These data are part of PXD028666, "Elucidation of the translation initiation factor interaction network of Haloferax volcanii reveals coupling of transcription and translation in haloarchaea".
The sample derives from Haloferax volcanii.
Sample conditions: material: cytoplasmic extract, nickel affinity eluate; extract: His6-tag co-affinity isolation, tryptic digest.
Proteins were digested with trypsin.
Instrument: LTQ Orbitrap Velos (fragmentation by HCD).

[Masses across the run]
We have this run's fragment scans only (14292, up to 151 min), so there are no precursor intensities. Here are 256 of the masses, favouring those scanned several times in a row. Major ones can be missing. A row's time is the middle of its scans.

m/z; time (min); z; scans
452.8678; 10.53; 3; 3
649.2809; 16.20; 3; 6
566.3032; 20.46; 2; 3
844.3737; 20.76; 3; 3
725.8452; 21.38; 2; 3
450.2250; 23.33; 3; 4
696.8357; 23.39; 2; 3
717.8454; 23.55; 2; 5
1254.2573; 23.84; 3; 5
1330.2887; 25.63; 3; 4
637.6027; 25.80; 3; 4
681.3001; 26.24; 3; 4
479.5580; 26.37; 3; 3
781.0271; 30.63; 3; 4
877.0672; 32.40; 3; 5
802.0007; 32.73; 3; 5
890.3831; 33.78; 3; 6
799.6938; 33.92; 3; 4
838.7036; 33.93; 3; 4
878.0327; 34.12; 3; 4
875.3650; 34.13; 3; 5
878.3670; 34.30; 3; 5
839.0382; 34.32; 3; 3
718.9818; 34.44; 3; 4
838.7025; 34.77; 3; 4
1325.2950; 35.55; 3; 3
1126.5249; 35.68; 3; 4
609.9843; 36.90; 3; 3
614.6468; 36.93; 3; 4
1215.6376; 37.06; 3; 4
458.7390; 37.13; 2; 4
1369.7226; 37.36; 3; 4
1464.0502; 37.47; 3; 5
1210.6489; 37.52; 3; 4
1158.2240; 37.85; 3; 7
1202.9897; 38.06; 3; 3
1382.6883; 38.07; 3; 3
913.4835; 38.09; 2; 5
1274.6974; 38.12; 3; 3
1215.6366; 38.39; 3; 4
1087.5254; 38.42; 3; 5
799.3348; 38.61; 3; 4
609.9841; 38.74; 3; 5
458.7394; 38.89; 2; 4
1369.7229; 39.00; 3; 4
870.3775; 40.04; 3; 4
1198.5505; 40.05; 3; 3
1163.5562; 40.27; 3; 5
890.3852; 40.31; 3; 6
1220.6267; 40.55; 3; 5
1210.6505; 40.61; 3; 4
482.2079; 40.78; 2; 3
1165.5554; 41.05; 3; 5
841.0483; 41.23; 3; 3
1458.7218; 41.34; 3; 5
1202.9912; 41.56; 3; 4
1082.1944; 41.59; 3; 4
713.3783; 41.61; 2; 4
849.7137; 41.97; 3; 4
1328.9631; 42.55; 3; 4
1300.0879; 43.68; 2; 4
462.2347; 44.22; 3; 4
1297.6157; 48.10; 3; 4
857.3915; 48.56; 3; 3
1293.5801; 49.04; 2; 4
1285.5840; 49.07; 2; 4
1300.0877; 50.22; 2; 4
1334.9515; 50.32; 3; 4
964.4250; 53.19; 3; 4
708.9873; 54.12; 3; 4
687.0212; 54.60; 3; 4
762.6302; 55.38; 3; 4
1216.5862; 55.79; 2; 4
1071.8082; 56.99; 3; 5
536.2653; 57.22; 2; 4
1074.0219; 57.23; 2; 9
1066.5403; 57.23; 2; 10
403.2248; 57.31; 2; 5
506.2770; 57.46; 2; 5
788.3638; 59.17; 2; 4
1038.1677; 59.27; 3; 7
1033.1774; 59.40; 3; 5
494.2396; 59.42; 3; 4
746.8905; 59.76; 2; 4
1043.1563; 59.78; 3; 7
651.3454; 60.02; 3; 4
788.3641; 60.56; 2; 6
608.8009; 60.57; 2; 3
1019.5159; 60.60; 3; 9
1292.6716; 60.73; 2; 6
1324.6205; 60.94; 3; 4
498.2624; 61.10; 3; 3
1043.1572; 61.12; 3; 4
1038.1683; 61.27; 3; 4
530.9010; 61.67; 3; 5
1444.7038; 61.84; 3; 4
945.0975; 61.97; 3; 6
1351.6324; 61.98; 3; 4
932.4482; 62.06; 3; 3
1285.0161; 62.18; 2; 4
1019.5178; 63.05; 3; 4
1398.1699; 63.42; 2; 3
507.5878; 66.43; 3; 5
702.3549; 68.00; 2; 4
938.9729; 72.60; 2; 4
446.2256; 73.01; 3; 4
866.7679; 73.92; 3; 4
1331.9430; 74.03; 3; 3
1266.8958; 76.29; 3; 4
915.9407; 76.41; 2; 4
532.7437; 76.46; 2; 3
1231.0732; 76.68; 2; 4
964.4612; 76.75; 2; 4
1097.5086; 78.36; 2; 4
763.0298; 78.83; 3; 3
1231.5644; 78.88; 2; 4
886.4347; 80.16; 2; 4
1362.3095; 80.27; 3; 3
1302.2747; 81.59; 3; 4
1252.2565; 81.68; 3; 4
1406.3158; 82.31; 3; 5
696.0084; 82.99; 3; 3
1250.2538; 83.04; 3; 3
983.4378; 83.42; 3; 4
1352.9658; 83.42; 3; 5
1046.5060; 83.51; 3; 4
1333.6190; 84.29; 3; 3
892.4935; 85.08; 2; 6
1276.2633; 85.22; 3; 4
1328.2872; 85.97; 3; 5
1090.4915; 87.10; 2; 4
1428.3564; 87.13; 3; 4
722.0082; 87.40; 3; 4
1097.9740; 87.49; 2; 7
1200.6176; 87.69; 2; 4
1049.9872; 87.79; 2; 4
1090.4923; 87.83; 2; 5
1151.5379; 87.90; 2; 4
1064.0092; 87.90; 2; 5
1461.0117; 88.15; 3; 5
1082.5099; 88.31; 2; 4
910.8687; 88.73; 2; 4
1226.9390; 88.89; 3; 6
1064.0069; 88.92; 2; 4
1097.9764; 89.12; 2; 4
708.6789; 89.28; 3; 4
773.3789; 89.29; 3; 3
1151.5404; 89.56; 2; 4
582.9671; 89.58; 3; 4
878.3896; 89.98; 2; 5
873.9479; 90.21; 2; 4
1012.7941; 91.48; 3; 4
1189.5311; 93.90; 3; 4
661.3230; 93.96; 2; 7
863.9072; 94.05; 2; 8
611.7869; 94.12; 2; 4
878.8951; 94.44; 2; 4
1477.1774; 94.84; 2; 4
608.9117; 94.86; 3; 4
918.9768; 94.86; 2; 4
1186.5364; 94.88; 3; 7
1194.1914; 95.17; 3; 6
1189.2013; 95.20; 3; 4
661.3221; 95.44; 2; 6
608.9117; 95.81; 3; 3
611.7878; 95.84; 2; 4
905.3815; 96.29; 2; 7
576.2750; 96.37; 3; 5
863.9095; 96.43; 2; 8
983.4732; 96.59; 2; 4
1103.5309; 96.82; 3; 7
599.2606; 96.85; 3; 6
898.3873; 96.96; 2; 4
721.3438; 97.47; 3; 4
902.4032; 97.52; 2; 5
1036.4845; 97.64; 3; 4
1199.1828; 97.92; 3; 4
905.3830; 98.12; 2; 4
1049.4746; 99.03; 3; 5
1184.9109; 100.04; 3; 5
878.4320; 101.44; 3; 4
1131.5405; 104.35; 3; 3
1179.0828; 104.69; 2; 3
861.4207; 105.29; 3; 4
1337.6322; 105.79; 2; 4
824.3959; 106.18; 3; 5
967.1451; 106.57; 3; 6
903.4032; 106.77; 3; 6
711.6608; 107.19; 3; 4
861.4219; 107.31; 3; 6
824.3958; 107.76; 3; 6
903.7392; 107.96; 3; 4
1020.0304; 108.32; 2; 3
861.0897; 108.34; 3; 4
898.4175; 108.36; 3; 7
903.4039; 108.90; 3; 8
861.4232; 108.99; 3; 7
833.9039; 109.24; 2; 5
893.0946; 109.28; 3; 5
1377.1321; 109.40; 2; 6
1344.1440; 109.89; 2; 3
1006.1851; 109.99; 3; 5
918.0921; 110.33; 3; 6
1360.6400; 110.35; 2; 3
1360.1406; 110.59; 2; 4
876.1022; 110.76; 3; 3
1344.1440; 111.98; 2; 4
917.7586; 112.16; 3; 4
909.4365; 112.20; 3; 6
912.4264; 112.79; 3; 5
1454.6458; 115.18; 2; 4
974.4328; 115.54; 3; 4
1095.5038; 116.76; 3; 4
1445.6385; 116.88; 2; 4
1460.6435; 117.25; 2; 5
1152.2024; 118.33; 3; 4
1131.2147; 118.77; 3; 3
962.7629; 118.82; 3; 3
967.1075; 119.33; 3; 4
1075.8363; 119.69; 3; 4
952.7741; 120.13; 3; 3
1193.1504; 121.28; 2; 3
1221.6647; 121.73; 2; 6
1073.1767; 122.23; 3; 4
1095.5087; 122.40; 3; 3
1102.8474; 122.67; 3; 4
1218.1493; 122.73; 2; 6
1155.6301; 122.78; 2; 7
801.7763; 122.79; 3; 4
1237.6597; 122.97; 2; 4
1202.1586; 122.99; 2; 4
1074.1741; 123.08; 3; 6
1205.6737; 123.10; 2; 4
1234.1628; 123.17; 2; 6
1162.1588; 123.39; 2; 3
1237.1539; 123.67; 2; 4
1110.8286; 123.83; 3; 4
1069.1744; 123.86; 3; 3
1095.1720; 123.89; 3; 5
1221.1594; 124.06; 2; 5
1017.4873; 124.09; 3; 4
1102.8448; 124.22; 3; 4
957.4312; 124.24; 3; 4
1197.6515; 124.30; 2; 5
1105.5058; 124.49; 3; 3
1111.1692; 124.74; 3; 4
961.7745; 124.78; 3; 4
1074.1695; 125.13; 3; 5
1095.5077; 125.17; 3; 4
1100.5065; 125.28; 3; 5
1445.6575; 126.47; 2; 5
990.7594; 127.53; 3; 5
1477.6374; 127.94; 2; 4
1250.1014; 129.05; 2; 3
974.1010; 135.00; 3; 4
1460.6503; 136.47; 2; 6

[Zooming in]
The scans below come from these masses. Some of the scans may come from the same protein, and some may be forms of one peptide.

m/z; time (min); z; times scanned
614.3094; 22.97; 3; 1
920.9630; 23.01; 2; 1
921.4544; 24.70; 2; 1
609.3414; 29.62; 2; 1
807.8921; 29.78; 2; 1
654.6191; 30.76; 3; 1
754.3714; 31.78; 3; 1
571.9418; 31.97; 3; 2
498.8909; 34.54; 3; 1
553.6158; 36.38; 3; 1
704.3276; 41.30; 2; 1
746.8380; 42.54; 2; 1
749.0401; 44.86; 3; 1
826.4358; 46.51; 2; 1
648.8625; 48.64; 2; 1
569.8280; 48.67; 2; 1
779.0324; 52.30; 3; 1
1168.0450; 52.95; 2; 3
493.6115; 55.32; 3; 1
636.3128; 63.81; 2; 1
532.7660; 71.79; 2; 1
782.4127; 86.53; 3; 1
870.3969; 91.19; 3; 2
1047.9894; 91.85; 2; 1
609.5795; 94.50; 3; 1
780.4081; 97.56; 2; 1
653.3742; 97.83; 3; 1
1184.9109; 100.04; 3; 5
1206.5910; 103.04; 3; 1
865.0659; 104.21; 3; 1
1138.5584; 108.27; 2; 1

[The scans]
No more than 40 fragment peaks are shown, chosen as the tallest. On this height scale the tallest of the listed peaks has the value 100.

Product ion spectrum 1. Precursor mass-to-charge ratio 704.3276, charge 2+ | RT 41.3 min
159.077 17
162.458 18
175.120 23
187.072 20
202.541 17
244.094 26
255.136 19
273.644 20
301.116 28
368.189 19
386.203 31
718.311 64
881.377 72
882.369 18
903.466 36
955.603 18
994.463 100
Proposed peptide: GEGGILYNENGER
Match confidence: 99%
Other candidates: none
Peak identities:
175.120 → y1
718.311 → y6
881.377 → y7
994.463 → y8
187.072 → b2
244.094 → b3
301.116 → b4
159.077 → a2

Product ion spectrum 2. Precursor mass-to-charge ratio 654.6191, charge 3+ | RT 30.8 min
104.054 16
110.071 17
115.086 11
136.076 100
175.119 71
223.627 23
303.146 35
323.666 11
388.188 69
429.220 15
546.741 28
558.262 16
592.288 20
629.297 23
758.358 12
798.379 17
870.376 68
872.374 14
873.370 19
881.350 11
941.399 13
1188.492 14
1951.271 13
Proposed peptide: YRGNTYDAMDEAERDR
Match confidence: 90%
Other candidates: none
Peak identities:
175.119 → y1
223.627 → y3(2+)
323.666 → y5(2+)
388.188 → y6(2+)
546.741 → y9(2+)
592.288 → b5
870.376 → b7
429.220 → y3-17
558.262 → y4-17
629.297 → y5-17
873.370 → y7-17
303.146 → b2-17
104.054 → imm M
136.076 → imm Y

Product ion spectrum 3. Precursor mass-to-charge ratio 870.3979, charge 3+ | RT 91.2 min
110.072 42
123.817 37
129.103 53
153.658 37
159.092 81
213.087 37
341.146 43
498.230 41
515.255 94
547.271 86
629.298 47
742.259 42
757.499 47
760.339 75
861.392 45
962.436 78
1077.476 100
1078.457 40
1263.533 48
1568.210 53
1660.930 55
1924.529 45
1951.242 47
Proposed peptide: FKGLGEM(ox)NPDQLWDTTMNPENR
Match confidence: 90%
Other candidates: none
Peak identities:
515.255 → y4
629.298 → y5
760.339 → y6
861.392 → y7
962.436 → y8
1263.533 → y10
498.230 → y4-17
213.087 → int PD
341.146 → int PDQ
159.092 → imm W

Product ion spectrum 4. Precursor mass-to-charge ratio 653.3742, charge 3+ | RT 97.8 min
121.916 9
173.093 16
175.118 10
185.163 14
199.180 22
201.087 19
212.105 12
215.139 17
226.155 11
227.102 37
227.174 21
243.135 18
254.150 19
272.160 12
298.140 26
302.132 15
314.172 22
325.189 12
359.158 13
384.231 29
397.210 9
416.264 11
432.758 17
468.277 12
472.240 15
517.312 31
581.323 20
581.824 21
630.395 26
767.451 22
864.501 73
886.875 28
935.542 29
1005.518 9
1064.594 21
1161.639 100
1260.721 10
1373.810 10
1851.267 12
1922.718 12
Proposed peptide: LGTAEIIVPEAPHLTGLAR
Match confidence: 99%
Other candidates: none
Peak identities:
175.118 → y1
416.264 → y4
517.312 → y5
630.395 → y6
767.451 → y7
384.231 → y7(2+)
864.501 → y8
432.758 → y8(2+)
935.542 → y9
468.277 → y9(2+)
1064.594 → y10
1161.639 → y11
581.323 → y11(2+)
1260.721 → y12
1373.810 → y13
272.160 → b3
472.240 → b5
254.150 → b3-18
325.189 → b4-18
173.093 → int TA
199.180 → int II-28
201.087 → int AE
215.139 → int LT
227.102 → int PE
227.174 → int II
243.135 → int EI
298.140 → int PEA
314.172 → int AEI
359.158 → int GTAE
397.210 → int VPEA
581.824 → y11(2+) 13C

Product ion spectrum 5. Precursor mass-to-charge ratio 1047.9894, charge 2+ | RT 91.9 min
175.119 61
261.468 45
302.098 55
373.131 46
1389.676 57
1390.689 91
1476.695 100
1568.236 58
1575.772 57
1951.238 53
Proposed peptide: DGEAFVSPEAVQEYAQAQR
Match confidence: 90%
Other candidates: none
Peak identities:
175.119 → y1
1389.676 → y12
1476.695 → y13
1575.772 → y14
302.098 → b3
373.131 → b4
1390.689 → y12 13C

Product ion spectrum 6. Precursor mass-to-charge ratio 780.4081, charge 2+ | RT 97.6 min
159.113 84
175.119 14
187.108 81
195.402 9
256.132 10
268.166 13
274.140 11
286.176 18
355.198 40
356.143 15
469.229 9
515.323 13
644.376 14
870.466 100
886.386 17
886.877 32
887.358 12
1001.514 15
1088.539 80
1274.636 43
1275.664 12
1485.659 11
Proposed peptide: SVVSVSMPEELLNR
Match confidence: 99%
Other candidates: none
Peak identities:
175.119 → y1
515.323 → y4
644.376 → y5
870.466 → y7
1001.514 → y8
1088.539 → y9
1274.636 → y11
187.108 → b2
286.176 → b3
268.166 → b3-18
355.198 → b4-18
159.113 → a2
256.132 → int SVS-18
274.140 → int SVS
356.143 → int PEE
469.229 → int PEEL

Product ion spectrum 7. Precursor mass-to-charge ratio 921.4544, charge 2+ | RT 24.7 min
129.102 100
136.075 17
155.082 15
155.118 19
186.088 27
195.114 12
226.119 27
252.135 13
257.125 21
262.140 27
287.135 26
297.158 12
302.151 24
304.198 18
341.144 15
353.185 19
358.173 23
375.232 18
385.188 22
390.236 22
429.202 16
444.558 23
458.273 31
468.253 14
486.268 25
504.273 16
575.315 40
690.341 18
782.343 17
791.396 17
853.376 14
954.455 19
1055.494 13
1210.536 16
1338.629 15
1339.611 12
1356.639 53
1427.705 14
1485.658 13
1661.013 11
Proposed peptide: KTGQAPGFTYTDANKN(deam)K
Match confidence: 90%
Other candidates: none
Peak identities:
262.140 → y2
390.236 → y3
504.273 → y4
575.315 → y5
690.341 → y6
791.396 → y7
954.455 → y8
1055.494 → y9
1356.639 → y12
1427.705 → y13
486.268 → b5
1338.629 → b13
129.102 → y1-18
1339.611 → y12-17
468.253 → b5-18
458.273 → a5
226.119 → int APG
257.125 → int GQA
287.135 → int TGQ
297.158 → int QAP
302.151 → int PGF
358.173 → int NKN(deam)
136.075 → imm Y

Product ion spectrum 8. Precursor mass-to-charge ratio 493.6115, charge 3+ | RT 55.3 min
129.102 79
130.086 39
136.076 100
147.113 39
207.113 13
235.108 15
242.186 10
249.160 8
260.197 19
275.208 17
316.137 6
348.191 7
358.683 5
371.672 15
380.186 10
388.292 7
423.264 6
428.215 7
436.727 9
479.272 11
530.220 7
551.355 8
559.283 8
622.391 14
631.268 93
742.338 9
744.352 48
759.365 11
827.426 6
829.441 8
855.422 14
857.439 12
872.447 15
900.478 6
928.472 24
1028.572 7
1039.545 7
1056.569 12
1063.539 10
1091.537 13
Proposed peptide: TEREDLIAYLKK
Match confidence: 98%
Other candidates: none
Peak identities:
147.113 → y1
275.208 → y2
388.292 → y3
551.355 → y4
622.391 → y5
631.268 → b5
316.137 → b5(2+)
744.352 → b6
857.439 → b7
928.472 → b8
1091.537 → b9
129.102 → y1-18
130.086 → y1-17
829.441 → a7
900.478 → a8
1063.539 → a9
207.113 → int AY-28
235.108 → int AY
242.186 → int LK
348.191 → int IAY
530.220 → int ERED
136.076 → imm Y

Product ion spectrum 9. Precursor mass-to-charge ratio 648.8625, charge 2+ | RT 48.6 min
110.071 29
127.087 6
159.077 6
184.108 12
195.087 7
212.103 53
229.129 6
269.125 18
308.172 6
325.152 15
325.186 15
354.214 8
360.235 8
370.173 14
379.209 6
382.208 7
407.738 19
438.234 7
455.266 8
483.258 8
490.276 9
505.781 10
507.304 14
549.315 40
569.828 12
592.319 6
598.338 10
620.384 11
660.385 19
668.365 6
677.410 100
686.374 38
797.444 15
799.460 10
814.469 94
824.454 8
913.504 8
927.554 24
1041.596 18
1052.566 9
Proposed peptide: TGPNLHGLFGRK
Match confidence: 99%
Other candidates: none
Peak identities:
360.235 → y3
507.304 → y4
620.384 → y5
677.410 → y6
814.469 → y7
407.738 → y7(2+)
927.554 → y8
1041.596 → y9
569.828 → y10(2+)
598.338 → y11(2+)
159.077 → b2
370.173 → b4
483.258 → b5
490.276 → y4-17
660.385 → y6-17
797.444 → y7-17
184.108 → int PN-28
195.087 → int HG
212.103 → int PN
269.125 → int GPN
308.172 → int LHG
325.186 → int PNL
382.208 → int GPNL
110.071 → imm H

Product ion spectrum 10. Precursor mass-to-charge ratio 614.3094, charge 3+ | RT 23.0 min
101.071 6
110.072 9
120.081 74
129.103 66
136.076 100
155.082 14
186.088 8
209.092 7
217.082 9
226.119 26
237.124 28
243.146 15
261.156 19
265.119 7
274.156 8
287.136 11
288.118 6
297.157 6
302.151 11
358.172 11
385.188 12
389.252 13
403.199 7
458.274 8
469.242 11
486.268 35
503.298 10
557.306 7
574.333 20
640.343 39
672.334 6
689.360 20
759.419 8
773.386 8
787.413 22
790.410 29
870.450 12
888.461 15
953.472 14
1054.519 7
Compared with scan 7, the neutral mass is about 0.99 Da lighter. Shared peaks include that scan's b5. Shifted by that mass: scan 7's y2 to 261.156, y3 to 389.252, y4 to 503.298, y5 to 574.333, y6 to 689.360.
Proposed peptide: KTGQAPGFTYTDANKNK
Match confidence: 99%
Other candidates: none
Peak identities:
261.156 → y2
389.252 → y3
503.298 → y4
574.333 → y5
689.360 → y6
790.410 → y7
953.472 → y8
1054.519 → y9
486.268 → b5
640.343 → b7
787.413 → b8
888.461 → b9
129.103 → y1-18
243.146 → y2-18
557.306 → y5-17
672.334 → y6-17
773.386 → y7-17
469.242 → b5-17
870.450 → b9-18
458.274 → a5
759.419 → a8
155.082 → int PG
186.088 → int GQ
217.082 → int TD
226.119 → int APG
237.124 → int TY-28
265.119 → int TY
287.136 → int TGQ
288.118 → int TDA
297.157 → int QAP
302.151 → int PGF
358.172 → int TGQA
403.199 → int PGFT
101.071 → imm Q
120.081 → imm F
136.076 → imm Y

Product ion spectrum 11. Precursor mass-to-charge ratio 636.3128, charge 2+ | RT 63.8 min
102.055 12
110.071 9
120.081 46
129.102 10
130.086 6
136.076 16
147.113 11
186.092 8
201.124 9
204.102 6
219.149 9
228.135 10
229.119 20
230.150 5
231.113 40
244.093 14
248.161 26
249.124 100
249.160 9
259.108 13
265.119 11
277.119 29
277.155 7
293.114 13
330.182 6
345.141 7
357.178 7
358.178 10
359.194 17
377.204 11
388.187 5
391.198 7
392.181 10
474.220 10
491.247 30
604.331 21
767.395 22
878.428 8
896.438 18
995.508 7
Proposed peptide: EFVEYLNETK
Match confidence: 99%
Other candidates: none
Peak identities:
147.113 → y1
248.161 → y2
377.204 → y3
491.247 → y4
604.331 → y5
767.395 → y6
896.438 → y7
995.508 → y8
277.119 → b2
129.102 → y1-18
130.086 → y1-17
230.150 → y2-18
359.194 → y3-18
474.220 → y4-17
878.428 → y7-18
259.108 → b2-18
358.178 → b3-18
102.055 → a1
249.124 → a2
201.124 → int VE-28
228.135 → int LN
229.119 → int VE
244.093 → int NE
249.160 → int YL-28
265.119 → int EY-28
277.155 → int YL
293.114 → int EY
345.141 → int NET
357.178 → int LNE
391.198 → int YLN
392.181 → int VEY
120.081 → imm F
136.076 → imm Y

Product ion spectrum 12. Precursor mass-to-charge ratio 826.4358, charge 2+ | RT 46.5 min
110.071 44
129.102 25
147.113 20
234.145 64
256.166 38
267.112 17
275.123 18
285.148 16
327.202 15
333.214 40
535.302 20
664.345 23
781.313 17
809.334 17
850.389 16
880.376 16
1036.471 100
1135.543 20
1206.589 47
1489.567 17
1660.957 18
Proposed peptide: AAIAAHEEGADVAIVSK
Match confidence: 99%
Other candidates: none
Peak identities:
147.113 → y1
234.145 → y2
333.214 → y3
256.166 → b3
327.202 → b4
535.302 → b6
664.345 → b7
850.389 → b9
1036.471 → b11
1135.543 → b12
1206.589 → b13
129.102 → y1-18
110.071 → imm H

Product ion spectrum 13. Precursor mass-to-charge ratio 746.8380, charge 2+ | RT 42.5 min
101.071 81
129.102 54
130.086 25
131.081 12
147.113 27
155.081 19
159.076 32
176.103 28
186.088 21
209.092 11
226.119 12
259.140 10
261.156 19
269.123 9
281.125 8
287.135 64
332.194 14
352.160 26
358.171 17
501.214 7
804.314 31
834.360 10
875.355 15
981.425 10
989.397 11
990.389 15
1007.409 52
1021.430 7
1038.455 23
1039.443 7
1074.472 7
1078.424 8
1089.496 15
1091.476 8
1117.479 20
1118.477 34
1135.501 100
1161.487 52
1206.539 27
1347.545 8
Proposed peptide: TGQAPGFTYTDANK with a sodium ion in place of a proton (+21.982 Da) (unlocalised)
Match confidence: 90%
Other candidates: none
Peak identities:
147.113 → y1
261.156 → y2
332.194 → y3
834.360 → y7
981.425 → y8
1038.455 → y9
1135.501 → y10
1206.539 → y11
159.076 → b2
287.135 → b3
358.171 → b4
1161.487 → b11
129.102 → y1-18
130.086 → y1-17
1021.430 → y9-17
1117.479 → y10-18
1118.477 → y10-17
269.123 → b3-18
131.081 → a2
259.140 → a3
155.081 → int PG
186.088 → int GQ
226.119 → int APG
101.071 → imm Q

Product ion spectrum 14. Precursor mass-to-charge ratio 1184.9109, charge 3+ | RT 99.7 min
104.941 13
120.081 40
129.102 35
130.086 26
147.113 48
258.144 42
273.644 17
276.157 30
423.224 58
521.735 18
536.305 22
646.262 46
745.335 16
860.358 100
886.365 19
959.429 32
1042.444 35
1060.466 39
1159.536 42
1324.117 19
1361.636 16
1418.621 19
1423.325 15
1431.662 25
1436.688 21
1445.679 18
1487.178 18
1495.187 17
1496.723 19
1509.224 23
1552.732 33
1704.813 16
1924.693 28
Proposed peptide: MADRGDVDVTVTTGGTGVTPDDRTVEAATQLFEK
Match confidence: 90%
Other candidates: none
Peak identities:
147.113 → y1
276.157 → y2
423.224 → y3
536.305 → y4
646.262 → b6
745.335 → b7
860.358 → b8
959.429 → b9
1060.466 → b10
1159.536 → b11
1361.636 → b13
1509.224 → b30(2+)
129.102 → y1-18
130.086 → y1-17
258.144 → y2-18
1042.444 → b10-18
521.735 → b10-18(2+)
1436.688 → b29-17(2+)
120.081 → imm F

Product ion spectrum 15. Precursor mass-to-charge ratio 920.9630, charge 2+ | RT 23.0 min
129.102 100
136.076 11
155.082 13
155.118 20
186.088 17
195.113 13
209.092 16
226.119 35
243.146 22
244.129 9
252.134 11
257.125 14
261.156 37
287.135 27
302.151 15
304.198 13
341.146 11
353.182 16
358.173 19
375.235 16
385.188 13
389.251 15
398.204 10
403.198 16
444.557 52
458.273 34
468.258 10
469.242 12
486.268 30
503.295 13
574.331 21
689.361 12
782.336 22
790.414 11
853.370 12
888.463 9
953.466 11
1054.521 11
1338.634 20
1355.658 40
Same neutral mass as scan 10, at another charge and at about the same time. Shared peaks include that scan's y2, y3, y4, y5, y6, y7, y8 and y9.
Proposed peptide: KTGQAPGFTYTDANKNK
Match confidence: 99%
Other candidates: none
Peak identities:
261.156 → y2
389.251 → y3
503.295 → y4
574.331 → y5
689.361 → y6
790.414 → y7
953.466 → y8
1054.521 → y9
1355.658 → y12
486.268 → b5
888.463 → b9
1338.634 → b13
129.102 → y1-18
243.146 → y2-18
244.129 → y2-17
398.204 → b4-17
468.258 → b5-18
469.242 → b5-17
458.273 → a5
226.119 → int APG
257.125 → int GQA
287.135 → int TGQ
302.151 → int PGF
358.173 → int TGQA
403.198 → int PGFT
136.076 → imm Y

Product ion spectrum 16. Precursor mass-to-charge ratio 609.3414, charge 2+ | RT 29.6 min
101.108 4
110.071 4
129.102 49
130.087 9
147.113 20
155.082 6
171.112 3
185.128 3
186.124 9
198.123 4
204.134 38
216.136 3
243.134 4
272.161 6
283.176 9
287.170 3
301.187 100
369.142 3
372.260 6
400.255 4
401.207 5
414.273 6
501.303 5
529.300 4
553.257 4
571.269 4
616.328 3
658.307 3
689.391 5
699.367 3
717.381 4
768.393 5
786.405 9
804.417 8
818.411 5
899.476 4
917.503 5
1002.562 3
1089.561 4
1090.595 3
Proposed peptide: KSALESTSLPGK
Match confidence: 99%
Other candidates: none
Peak identities:
147.113 → y1
204.134 → y2
301.187 → y3
414.273 → y4
501.303 → y5
689.391 → y7
818.411 → y8
1002.562 → y10
1089.561 → y11
216.136 → b2
287.170 → b3
400.255 → b4
529.300 → b5
616.328 → b6
717.381 → b7
804.417 → b8
917.503 → b9
129.102 → y1-18
130.087 → y1-17
186.124 → y2-18
283.176 → y3-18
401.207 → y8-17(2+)
198.123 → b2-18
699.367 → b7-18
786.405 → b8-18
899.476 → b9-18
101.108 → a1
372.260 → a4
155.082 → int PG
185.128 → int AL
243.134 → int LE
272.161 → int SAL

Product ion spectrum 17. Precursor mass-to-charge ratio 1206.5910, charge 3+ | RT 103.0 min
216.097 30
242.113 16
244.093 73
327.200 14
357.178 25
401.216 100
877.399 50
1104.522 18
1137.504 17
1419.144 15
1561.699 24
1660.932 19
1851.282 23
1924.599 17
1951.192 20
Proposed peptide: NEIAPGSLPAQGPLPSSFGVHNDDIVQPTYDPER
Match confidence: 60%
Other candidates: none of these 40%
Peak identities:
401.216 → y3
877.399 → y7
1104.522 → y9
1561.699 → y13
244.093 → b2
357.178 → b3
216.097 → a2
242.113 → int PGS

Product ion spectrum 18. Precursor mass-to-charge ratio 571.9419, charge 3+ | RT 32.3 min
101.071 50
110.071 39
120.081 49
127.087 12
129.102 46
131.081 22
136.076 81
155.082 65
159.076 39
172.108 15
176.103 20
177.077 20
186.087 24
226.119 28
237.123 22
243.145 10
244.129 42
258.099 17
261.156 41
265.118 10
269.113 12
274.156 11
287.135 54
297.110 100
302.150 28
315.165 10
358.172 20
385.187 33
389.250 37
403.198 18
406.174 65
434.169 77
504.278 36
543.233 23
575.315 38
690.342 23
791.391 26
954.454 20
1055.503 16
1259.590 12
Relative to scan 7, this peptide measures about 128.09 Da lighter. Shared peaks include that scan's y4, y5, y6, y7, y8 and y9. Shifted by that mass: scan 7's b5 to 358.172 (b4 here).
Proposed peptide: TGQAPGFTYTDAN(deam)KNK
Match confidence: 99%
Other candidates: none
Peak identities:
261.156 → y2
131.081 → y2(2+)
389.250 → y3
504.278 → y4
575.315 → y5
690.342 → y6
791.391 → y7
954.454 → y8
1055.503 → y9
1259.590 → y11
159.076 → b2
287.135 → b3
358.172 → b4
129.102 → y1-18
243.145 → y2-18
244.129 → y2-17
127.087 → int PG-28
155.082 → int PG
186.087 → int GQ
226.119 → int APG
237.123 → int TY-28
265.118 → int TY
302.150 → int PGF
315.165 → int AN(deam)K
403.198 → int PGFT
101.071 → imm Q
120.081 → imm F
136.076 → imm Y

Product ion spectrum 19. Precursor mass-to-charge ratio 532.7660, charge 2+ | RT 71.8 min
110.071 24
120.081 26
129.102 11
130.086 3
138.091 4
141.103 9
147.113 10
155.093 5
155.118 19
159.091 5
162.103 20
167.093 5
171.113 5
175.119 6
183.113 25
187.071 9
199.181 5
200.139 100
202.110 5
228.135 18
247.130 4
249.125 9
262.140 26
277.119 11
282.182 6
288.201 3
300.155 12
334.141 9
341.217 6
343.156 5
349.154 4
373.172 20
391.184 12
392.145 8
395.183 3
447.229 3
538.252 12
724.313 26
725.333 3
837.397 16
Proposed peptide: NLLGEFEDK
Match confidence: 99%
Other candidates: none
Peak identities:
147.113 → y1
262.140 → y2
391.184 → y3
538.252 → y4
724.313 → y6
837.397 → y7
228.135 → b2
341.217 → b3
129.102 → y1-18
130.086 → y1-17
373.172 → y3-18
200.139 → a2
171.113 → int LG
187.071 → int GE
249.125 → int EF-28
277.119 → int EF
300.155 → int LGE
334.141 → int GEF
392.145 → int FED
120.081 → imm F

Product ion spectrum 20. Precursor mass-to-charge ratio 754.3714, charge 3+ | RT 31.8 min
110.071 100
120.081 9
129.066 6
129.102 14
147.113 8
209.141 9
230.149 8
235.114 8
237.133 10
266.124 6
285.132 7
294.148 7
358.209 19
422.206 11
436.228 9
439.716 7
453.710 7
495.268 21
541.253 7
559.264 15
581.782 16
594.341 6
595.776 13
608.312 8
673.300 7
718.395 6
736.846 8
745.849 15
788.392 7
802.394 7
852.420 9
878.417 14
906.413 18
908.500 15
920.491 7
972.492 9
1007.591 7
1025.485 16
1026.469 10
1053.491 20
Proposed peptide: AGNN(deam)GTRPHFHVSNLVHGAM(ox)K
Match confidence: 80%
Other candidates: AGN(deam)NGTRPHFHVSNLVHGAM(ox)K 20%
Peak identities under the best match:
147.113 → y1
294.148 → y2
422.206 → y4
559.264 → y5
972.492 → y9
129.066 → b2
906.413 → b9
453.710 → b9(2+)
1053.491 → b10
595.776 → b11(2+)
745.849 → b14(2+)
802.394 → b15(2+)
129.102 → y1-18
230.149 → y2-64
358.209 → y4-64
495.268 → y5-64
908.500 → y9-64
736.846 → b14-18(2+)
878.417 → a9
1025.485 → a10
209.141 → int HV-28
237.133 → int HV
266.124 → int HGA
110.071 → imm H
120.081 → imm F

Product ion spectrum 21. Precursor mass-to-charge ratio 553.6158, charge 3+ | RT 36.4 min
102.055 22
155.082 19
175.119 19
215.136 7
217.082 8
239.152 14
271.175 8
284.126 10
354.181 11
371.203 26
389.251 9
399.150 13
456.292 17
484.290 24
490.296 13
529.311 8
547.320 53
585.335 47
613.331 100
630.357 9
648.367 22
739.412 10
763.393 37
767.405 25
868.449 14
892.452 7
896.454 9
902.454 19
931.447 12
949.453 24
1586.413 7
Proposed peptide: VRDLEPGEDTGTTIR
Match confidence: 99%
Other candidates: none
Peak identities:
175.119 → y1
389.251 → y3
490.296 → y4
547.320 → y5
648.367 → y6
763.393 → y7
949.453 → y9
371.203 → b3
484.290 → b4
613.331 → b5
767.405 → b7
896.454 → b8
271.175 → y2-17
529.311 → y5-18
630.357 → y6-18
931.447 → y9-18
239.152 → b2-17
354.181 → b3-17
456.292 → a4
585.335 → a5
739.412 → a7
868.449 → a8
155.082 → int PG
217.082 → int DT
284.126 → int EPG
399.150 → int PGED
102.055 → imm E

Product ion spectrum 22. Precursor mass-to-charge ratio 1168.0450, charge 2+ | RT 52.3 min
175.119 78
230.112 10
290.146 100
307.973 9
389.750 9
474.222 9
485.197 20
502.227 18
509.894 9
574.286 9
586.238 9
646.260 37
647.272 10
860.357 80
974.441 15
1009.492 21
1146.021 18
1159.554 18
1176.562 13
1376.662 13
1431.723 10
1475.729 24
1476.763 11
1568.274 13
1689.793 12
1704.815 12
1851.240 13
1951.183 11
Against scan 14, the neutral mass is about 1217.64 Da lighter. Recurring here: scan 14's b6, b8 and b11.
Proposed peptide: MADRGDVDVTVTTGGTGVTPDDR
Match confidence: 90%
Other candidates: none
Peak identities:
175.119 → y1
290.146 → y2
502.227 → y4
974.441 → y10
1176.562 → y12
1376.662 → y14
1475.729 → y15
1009.492 → y20(2+)
646.260 → b6
860.357 → b8
1159.554 → b11
485.197 → y4-17
586.238 → y5-17

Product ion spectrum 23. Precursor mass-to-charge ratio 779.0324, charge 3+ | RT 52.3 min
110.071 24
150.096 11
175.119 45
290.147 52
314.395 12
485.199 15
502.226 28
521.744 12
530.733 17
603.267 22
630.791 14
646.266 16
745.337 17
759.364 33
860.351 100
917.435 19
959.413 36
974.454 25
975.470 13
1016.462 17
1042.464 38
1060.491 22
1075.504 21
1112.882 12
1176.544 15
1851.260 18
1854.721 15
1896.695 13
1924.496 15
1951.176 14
The same neutral mass as scan 22, at another charge and at about the same time. Shared peaks include scan 22's b6, b8, y1, y2, y4, y10 and y12.
Proposed peptide: MADRGDVDVTVTTGGTGVTPDDR
Match confidence: 99%
Other candidates: none
Peak identities:
175.119 → y1
290.147 → y2
502.226 → y4
603.267 → y5
759.364 → y7
917.435 → y9
974.454 → y10
1075.504 → y11
1176.544 → y12
646.266 → b6
745.337 → b7
860.351 → b8
959.413 → b9
1060.491 → b10
530.733 → b10(2+)
630.791 → b12(2+)
485.199 → y4-17
1042.464 → b10-18
521.744 → b10-18(2+)

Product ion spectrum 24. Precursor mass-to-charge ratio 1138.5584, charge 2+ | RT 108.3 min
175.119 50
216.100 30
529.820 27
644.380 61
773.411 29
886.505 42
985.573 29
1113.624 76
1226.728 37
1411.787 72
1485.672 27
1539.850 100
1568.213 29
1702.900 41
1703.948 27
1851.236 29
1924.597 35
Proposed peptide: SQDNEYGAGQIQVLEGLEAVR
Match confidence: 99%
Other candidates: none
Peak identities:
175.119 → y1
644.380 → y6
773.411 → y7
886.505 → y8
985.573 → y9
1113.624 → y10
1226.728 → y11
1411.787 → y13
1539.850 → y15
1702.900 → y16
216.100 → b2
1485.672 → b14-18

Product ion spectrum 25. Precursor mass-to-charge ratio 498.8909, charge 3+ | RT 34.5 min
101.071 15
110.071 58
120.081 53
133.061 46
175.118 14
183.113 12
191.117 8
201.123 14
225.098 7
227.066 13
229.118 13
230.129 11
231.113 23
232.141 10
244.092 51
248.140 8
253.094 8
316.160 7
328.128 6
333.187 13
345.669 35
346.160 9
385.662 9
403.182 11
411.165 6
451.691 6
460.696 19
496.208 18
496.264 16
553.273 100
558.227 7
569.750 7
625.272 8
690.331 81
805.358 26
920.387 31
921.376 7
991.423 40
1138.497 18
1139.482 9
Proposed peptide: IDQFADDHGYTGR
Match confidence: 99%
Other candidates: none
Peak identities:
175.118 → y1
232.141 → y2
333.187 → y3
553.273 → y5
690.331 → y6
345.669 → y6(2+)
805.358 → y7
403.182 → y7(2+)
920.387 → y8
460.696 → y8(2+)
991.423 → y9
1138.497 → y10
569.750 → y10(2+)
229.118 → b2
316.160 → y3-17
451.691 → y8-18(2+)
201.123 → a2
225.098 → int DH-28
244.092 → int DQ
253.094 → int DH
101.071 → imm Q
110.071 → imm H
120.081 → imm F

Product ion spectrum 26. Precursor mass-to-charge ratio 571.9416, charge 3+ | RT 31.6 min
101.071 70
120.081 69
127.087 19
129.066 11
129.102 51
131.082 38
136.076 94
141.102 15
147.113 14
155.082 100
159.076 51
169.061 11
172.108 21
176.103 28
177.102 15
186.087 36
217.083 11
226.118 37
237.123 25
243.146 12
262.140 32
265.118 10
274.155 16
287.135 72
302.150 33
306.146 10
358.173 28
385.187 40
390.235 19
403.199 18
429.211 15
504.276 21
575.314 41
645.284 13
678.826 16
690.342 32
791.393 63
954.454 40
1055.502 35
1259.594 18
Same precursor as scan 18. A modification may sit on another residue here, which would move the fragments between the two sites. The peaks in common include that scan's b4, y4, y5, y6, y7, y8, y9 and y11.
Proposed peptide: TGQAPGFTYTDANKN(deam)K
Match confidence: 98%
Other candidates: none
Peak identities:
147.113 → y1
262.140 → y2
390.235 → y3
504.276 → y4
575.314 → y5
690.342 → y6
791.393 → y7
954.454 → y8
1055.502 → y9
1259.594 → y11
678.826 → y12(2+)
159.076 → b2
287.135 → b3
358.173 → b4
129.102 → y1-18
131.082 → a2
127.087 → int PG-28
155.082 → int PG
186.087 → int GQ
217.083 → int TD
226.118 → int APG
237.123 → int TY-28
243.146 → int NK
265.118 → int TY
302.150 → int PGF
306.146 → int GFT
403.199 → int PGFT
429.211 → int DANK
101.071 → imm Q
120.081 → imm F
136.076 → imm Y

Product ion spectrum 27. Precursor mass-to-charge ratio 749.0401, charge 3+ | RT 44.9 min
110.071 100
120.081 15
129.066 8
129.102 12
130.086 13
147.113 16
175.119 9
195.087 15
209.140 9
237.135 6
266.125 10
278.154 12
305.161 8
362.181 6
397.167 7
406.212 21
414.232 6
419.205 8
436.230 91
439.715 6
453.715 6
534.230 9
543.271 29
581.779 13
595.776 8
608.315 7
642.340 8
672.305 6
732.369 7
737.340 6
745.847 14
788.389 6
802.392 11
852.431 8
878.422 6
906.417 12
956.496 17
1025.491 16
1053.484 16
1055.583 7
Proposed peptide: AGNN(deam)GTRPHFHVSNLVHGAMK
Match confidence: 75%
Other candidates: AGN(deam)NGTRPHFHVSNLVHGAMK 20%
Peak identities under the best match:
147.113 → y1
278.154 → y2
406.212 → y4
543.271 → y5
642.340 → y6
956.496 → y9
129.066 → b2
672.305 → b7
906.417 → b9
453.715 → b9(2+)
1053.484 → b10
595.776 → b11(2+)
745.847 → b14(2+)
802.392 → b15(2+)
129.102 → y1-18
130.086 → y1-17
852.431 → y8-17
737.340 → b14-17(2+)
878.422 → a9
1025.491 → a10
195.087 → int HG
209.140 → int HV-28
237.135 → int HV
266.125 → int HGA
397.167 → int HGAM
414.232 → int VSNL
110.071 → imm H
120.081 → imm F

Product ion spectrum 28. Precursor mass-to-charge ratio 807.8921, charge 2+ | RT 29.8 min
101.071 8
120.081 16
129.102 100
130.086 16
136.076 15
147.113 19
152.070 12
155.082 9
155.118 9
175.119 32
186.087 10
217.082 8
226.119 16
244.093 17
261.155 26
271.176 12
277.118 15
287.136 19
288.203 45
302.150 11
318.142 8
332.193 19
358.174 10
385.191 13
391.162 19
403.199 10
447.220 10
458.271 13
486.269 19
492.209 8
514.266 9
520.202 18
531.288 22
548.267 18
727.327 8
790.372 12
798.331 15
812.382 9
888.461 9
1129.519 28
Compared with scan 15, this peptide measures about 226.14 Da lighter. The peaks in common include scan 15's b5 and y2. Moved by the same mass: scan 15's y12 to 1129.519 (y10 here).
Proposed peptide: KTGQAP(ox)GFTYTDANK
Match confidence: 55%
Other candidates: none of these 45%
Peak identities:
147.113 → y1
261.155 → y2
332.193 → y3
447.220 → y4
548.267 → y5
812.382 → y7
1129.519 → y10
486.269 → b5
129.102 → y1-18
130.086 → y1-17
458.271 → a5
287.136 → int TGQ
318.142 → int P(ox)GF
358.174 → int TGQA
101.071 → imm Q
120.081 → imm F
136.076 → imm Y

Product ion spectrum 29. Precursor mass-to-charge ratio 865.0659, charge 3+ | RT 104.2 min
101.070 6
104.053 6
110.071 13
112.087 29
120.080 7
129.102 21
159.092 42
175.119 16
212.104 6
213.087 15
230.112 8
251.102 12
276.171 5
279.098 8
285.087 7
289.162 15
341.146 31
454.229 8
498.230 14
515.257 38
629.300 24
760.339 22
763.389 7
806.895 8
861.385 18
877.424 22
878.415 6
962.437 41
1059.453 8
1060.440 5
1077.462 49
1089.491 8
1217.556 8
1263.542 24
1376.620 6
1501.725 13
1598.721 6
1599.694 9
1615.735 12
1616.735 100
Against scan 3, this peptide measures about 16.00 Da lighter. Recurring here: that scan's y4, y5, y6, y7, y8 and y10.
Proposed peptide: FKGLGEMNPDQLWDTTMNPENR
Match confidence: 99%
Other candidates: none
Peak identities:
175.119 → y1
289.162 → y2
515.257 → y4
629.300 → y5
760.339 → y6
861.385 → y7
962.437 → y8
1077.462 → y9
1263.542 → y10
1376.620 → y11
276.171 → b2
877.424 → b8
1217.556 → b11
498.230 → y4-17
1059.453 → y9-18
1060.440 → y9-17
212.104 → int NP
213.087 → int PD
341.146 → int PDQ
454.229 → int PDQL
101.070 → imm Q
104.053 → imm M
112.087 → imm R-17
120.080 → imm F
159.092 → imm W

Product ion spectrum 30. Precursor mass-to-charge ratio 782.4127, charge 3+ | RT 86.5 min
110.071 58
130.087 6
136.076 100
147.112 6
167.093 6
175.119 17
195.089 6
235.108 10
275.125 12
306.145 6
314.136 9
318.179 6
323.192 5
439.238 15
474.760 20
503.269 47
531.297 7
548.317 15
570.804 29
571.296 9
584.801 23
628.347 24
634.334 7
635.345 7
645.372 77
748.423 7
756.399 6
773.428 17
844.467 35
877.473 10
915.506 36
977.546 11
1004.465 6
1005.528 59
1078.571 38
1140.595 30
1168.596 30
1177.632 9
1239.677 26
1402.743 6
Proposed peptide: HMRPLIEAGYVYAAQPPLYR
Match confidence: 99%
Other candidates: none
Peak identities:
175.119 → y1
548.317 → y4
645.372 → y5
323.192 → y5(2+)
773.428 → y6
844.467 → y7
915.506 → y8
1078.571 → y9
1177.632 → y10
635.345 → b5
318.179 → b5(2+)
748.423 → b6
877.473 → b7
439.238 → b7(2+)
474.760 → b8(2+)
1005.528 → b9
503.269 → b9(2+)
1168.596 → b10
584.801 → b10(2+)
634.334 → b11(2+)
531.297 → y4-17
628.347 → y5-17
756.399 → y6-17
1140.595 → a10
235.108 → int YA
306.145 → int YAA
110.071 → imm H
136.076 → imm Y

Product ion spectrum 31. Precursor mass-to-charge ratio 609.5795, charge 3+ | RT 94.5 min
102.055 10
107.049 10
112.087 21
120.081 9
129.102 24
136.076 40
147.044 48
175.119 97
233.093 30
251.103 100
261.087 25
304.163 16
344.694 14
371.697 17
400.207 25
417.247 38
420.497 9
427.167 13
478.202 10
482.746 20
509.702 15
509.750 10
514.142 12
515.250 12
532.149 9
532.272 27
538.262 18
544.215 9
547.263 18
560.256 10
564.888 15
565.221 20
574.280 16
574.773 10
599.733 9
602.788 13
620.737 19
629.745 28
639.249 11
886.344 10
Proposed peptide: not identified

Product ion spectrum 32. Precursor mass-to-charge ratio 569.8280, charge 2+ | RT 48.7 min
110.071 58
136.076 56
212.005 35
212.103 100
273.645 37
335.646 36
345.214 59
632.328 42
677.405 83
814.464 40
Relative to scan 9, this peptide measures about 158.07 Da lighter. The peaks in common include scan 9's y6 and y7. Shifted by that mass: scan 9's b4 to 212.103 (b2 here).
Proposed peptide: PNLHGLFGRK
Match confidence: 90%
Other candidates: none
Peak identities:
677.405 → y6
814.464 → y7
212.103 → b2
110.071 → imm H

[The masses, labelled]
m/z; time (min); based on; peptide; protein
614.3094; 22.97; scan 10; KTGQAPGFTYTDANKNK; CYCS of Equus caballus, a contaminant
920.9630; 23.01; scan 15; KTGQAPGFTYTDANKNK; CYCS of Equus caballus, a contaminant
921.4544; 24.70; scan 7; KTGQAPGFTYTDANKN(deam)K; CYCS of Equus caballus, a contaminant
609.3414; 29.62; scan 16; KSALESTSLPGK; gyrB
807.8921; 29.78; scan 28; KTGQAP(ox)GFTYTDANK (uncertain); CYCS of Equus caballus, a contaminant, if the peptide is right
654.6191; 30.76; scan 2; YRGNTYDAMDEAERDR; gyrB
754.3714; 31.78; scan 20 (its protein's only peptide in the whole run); AGNN(deam)GTRPHFHVSNLVHGAM(ox)K (site uncertain); Uncharacterized protein (D4H0C0) (rests on one peptide)
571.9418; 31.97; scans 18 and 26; TGQAPGFTYTDAN(deam)KNK; CYCS of Equus caballus, a contaminant
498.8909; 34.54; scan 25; IDQFADDHGYTGR; nikR
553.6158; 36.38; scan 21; VRDLEPGEDTGTTIR; gyrB
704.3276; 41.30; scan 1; GEGGILYNENGER; succinate dehydrogenase (A0A8T5CNG6)
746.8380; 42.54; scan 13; TGQAPGFTYTDANK plus a sodium ion in place of a proton (+21.982 Da), site not determined; CYCS of Equus caballus, a contaminant
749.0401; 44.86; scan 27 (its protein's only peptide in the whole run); AGNN(deam)GTRPHFHVSNLVHGAMK (site uncertain); Uncharacterized protein (D4H0C0) (rests on one peptide)
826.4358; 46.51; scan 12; AAIAAHEEGADVAIVSK; succinate dehydrogenase (A0A8T5CNG6)
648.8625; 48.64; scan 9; TGPNLHGLFGRK; CYCS of Equus caballus, a contaminant
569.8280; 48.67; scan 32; PNLHGLFGRK; CYCS of Equus caballus, a contaminant
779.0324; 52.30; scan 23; MADRGDVDVTVTTGGTGVTPDDR; Molybdenum cofactor biosynthesis protein (A0A8T5CVB5)
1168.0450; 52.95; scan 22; MADRGDVDVTVTTGGTGVTPDDR; Molybdenum cofactor biosynthesis protein (A0A8T5CVB5)
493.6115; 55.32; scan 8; TEREDLIAYLKK; CYCS of Equus caballus, a contaminant
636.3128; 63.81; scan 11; EFVEYLNETK; gyrB
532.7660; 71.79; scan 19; NLLGEFEDK; nikR
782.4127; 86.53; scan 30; HMRPLIEAGYVYAAQPPLYR; gyrB
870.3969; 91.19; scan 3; FKGLGEM(ox)NPDQLWDTTMNPENR; gyrB
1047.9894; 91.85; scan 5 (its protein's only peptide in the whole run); DGEAFVSPEAVQEYAQAQR; 2-oxo acid dehydrogenase subunit E2 (A0A8T5CPC6) (rests on one peptide)
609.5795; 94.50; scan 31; not assigned; -
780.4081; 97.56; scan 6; SVVSVSMPEELLNR; nikR
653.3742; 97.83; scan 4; LGTAEIIVPEAPHLTGLAR; Molybdenum cofactor biosynthesis protein (A0A8T5CVB5)
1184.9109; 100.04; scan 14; MADRGDVDVTVTTGGTGVTPDDRTVEAATQLFEK; Molybdenum cofactor biosynthesis protein (A0A8T5CVB5)
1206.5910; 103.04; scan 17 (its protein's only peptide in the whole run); NEIAPGSLPAQGPLPSSFGVHNDDIVQPTYDPER (uncertain); ABC transporter substrate-binding protein (A0A6C0UWV2), if the peptide is right (rests on one peptide)
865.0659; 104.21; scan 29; FKGLGEMNPDQLWDTTMNPENR; gyrB
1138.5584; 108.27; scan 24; SQDNEYGAGQIQVLEGLEAVR; gyrB

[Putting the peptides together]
- Scans 1 and 12: 2 peptides of succinate dehydrogenase (JK351_05205, A0A8T5CNG6). These scans cover residues 18-34 and 252-264 of its 615 residues.
- Scans 2, 3, 11, 16, 21, 24, 29 and 30: 7 peptides of DNA gyrase subunit B (gyrB, D4GZ01). These scans cover residues 2-22, 159-173, 228-237, 400-411, 521-540, 543-558 and 574-595 of its 639 residues.
- Scans 4, 14, 22 and 23: 3 peptides of Molybdenum cofactor biosynthesis protein (JK351_04385, A0A8T5CVB5). These scans cover residues 91-124 and 172-190 of its 194 residues.
- Scans 6, 19 and 25: 3 peptides of Putative nickel-responsive regulator (nikR, A0A558G1C1). These scans cover residues 2-28 and 38-46 of its 142 residues.
- Scans 7, 8, 9, 10, 13, 15, 18, 26 and 32: 6 peptides of Cytochrome c (CYCS, P00004, Equus caballus), a common contaminant. These scans cover residues 29-56 and 90-101 of its 105 residues. Scan 28 may belong here too.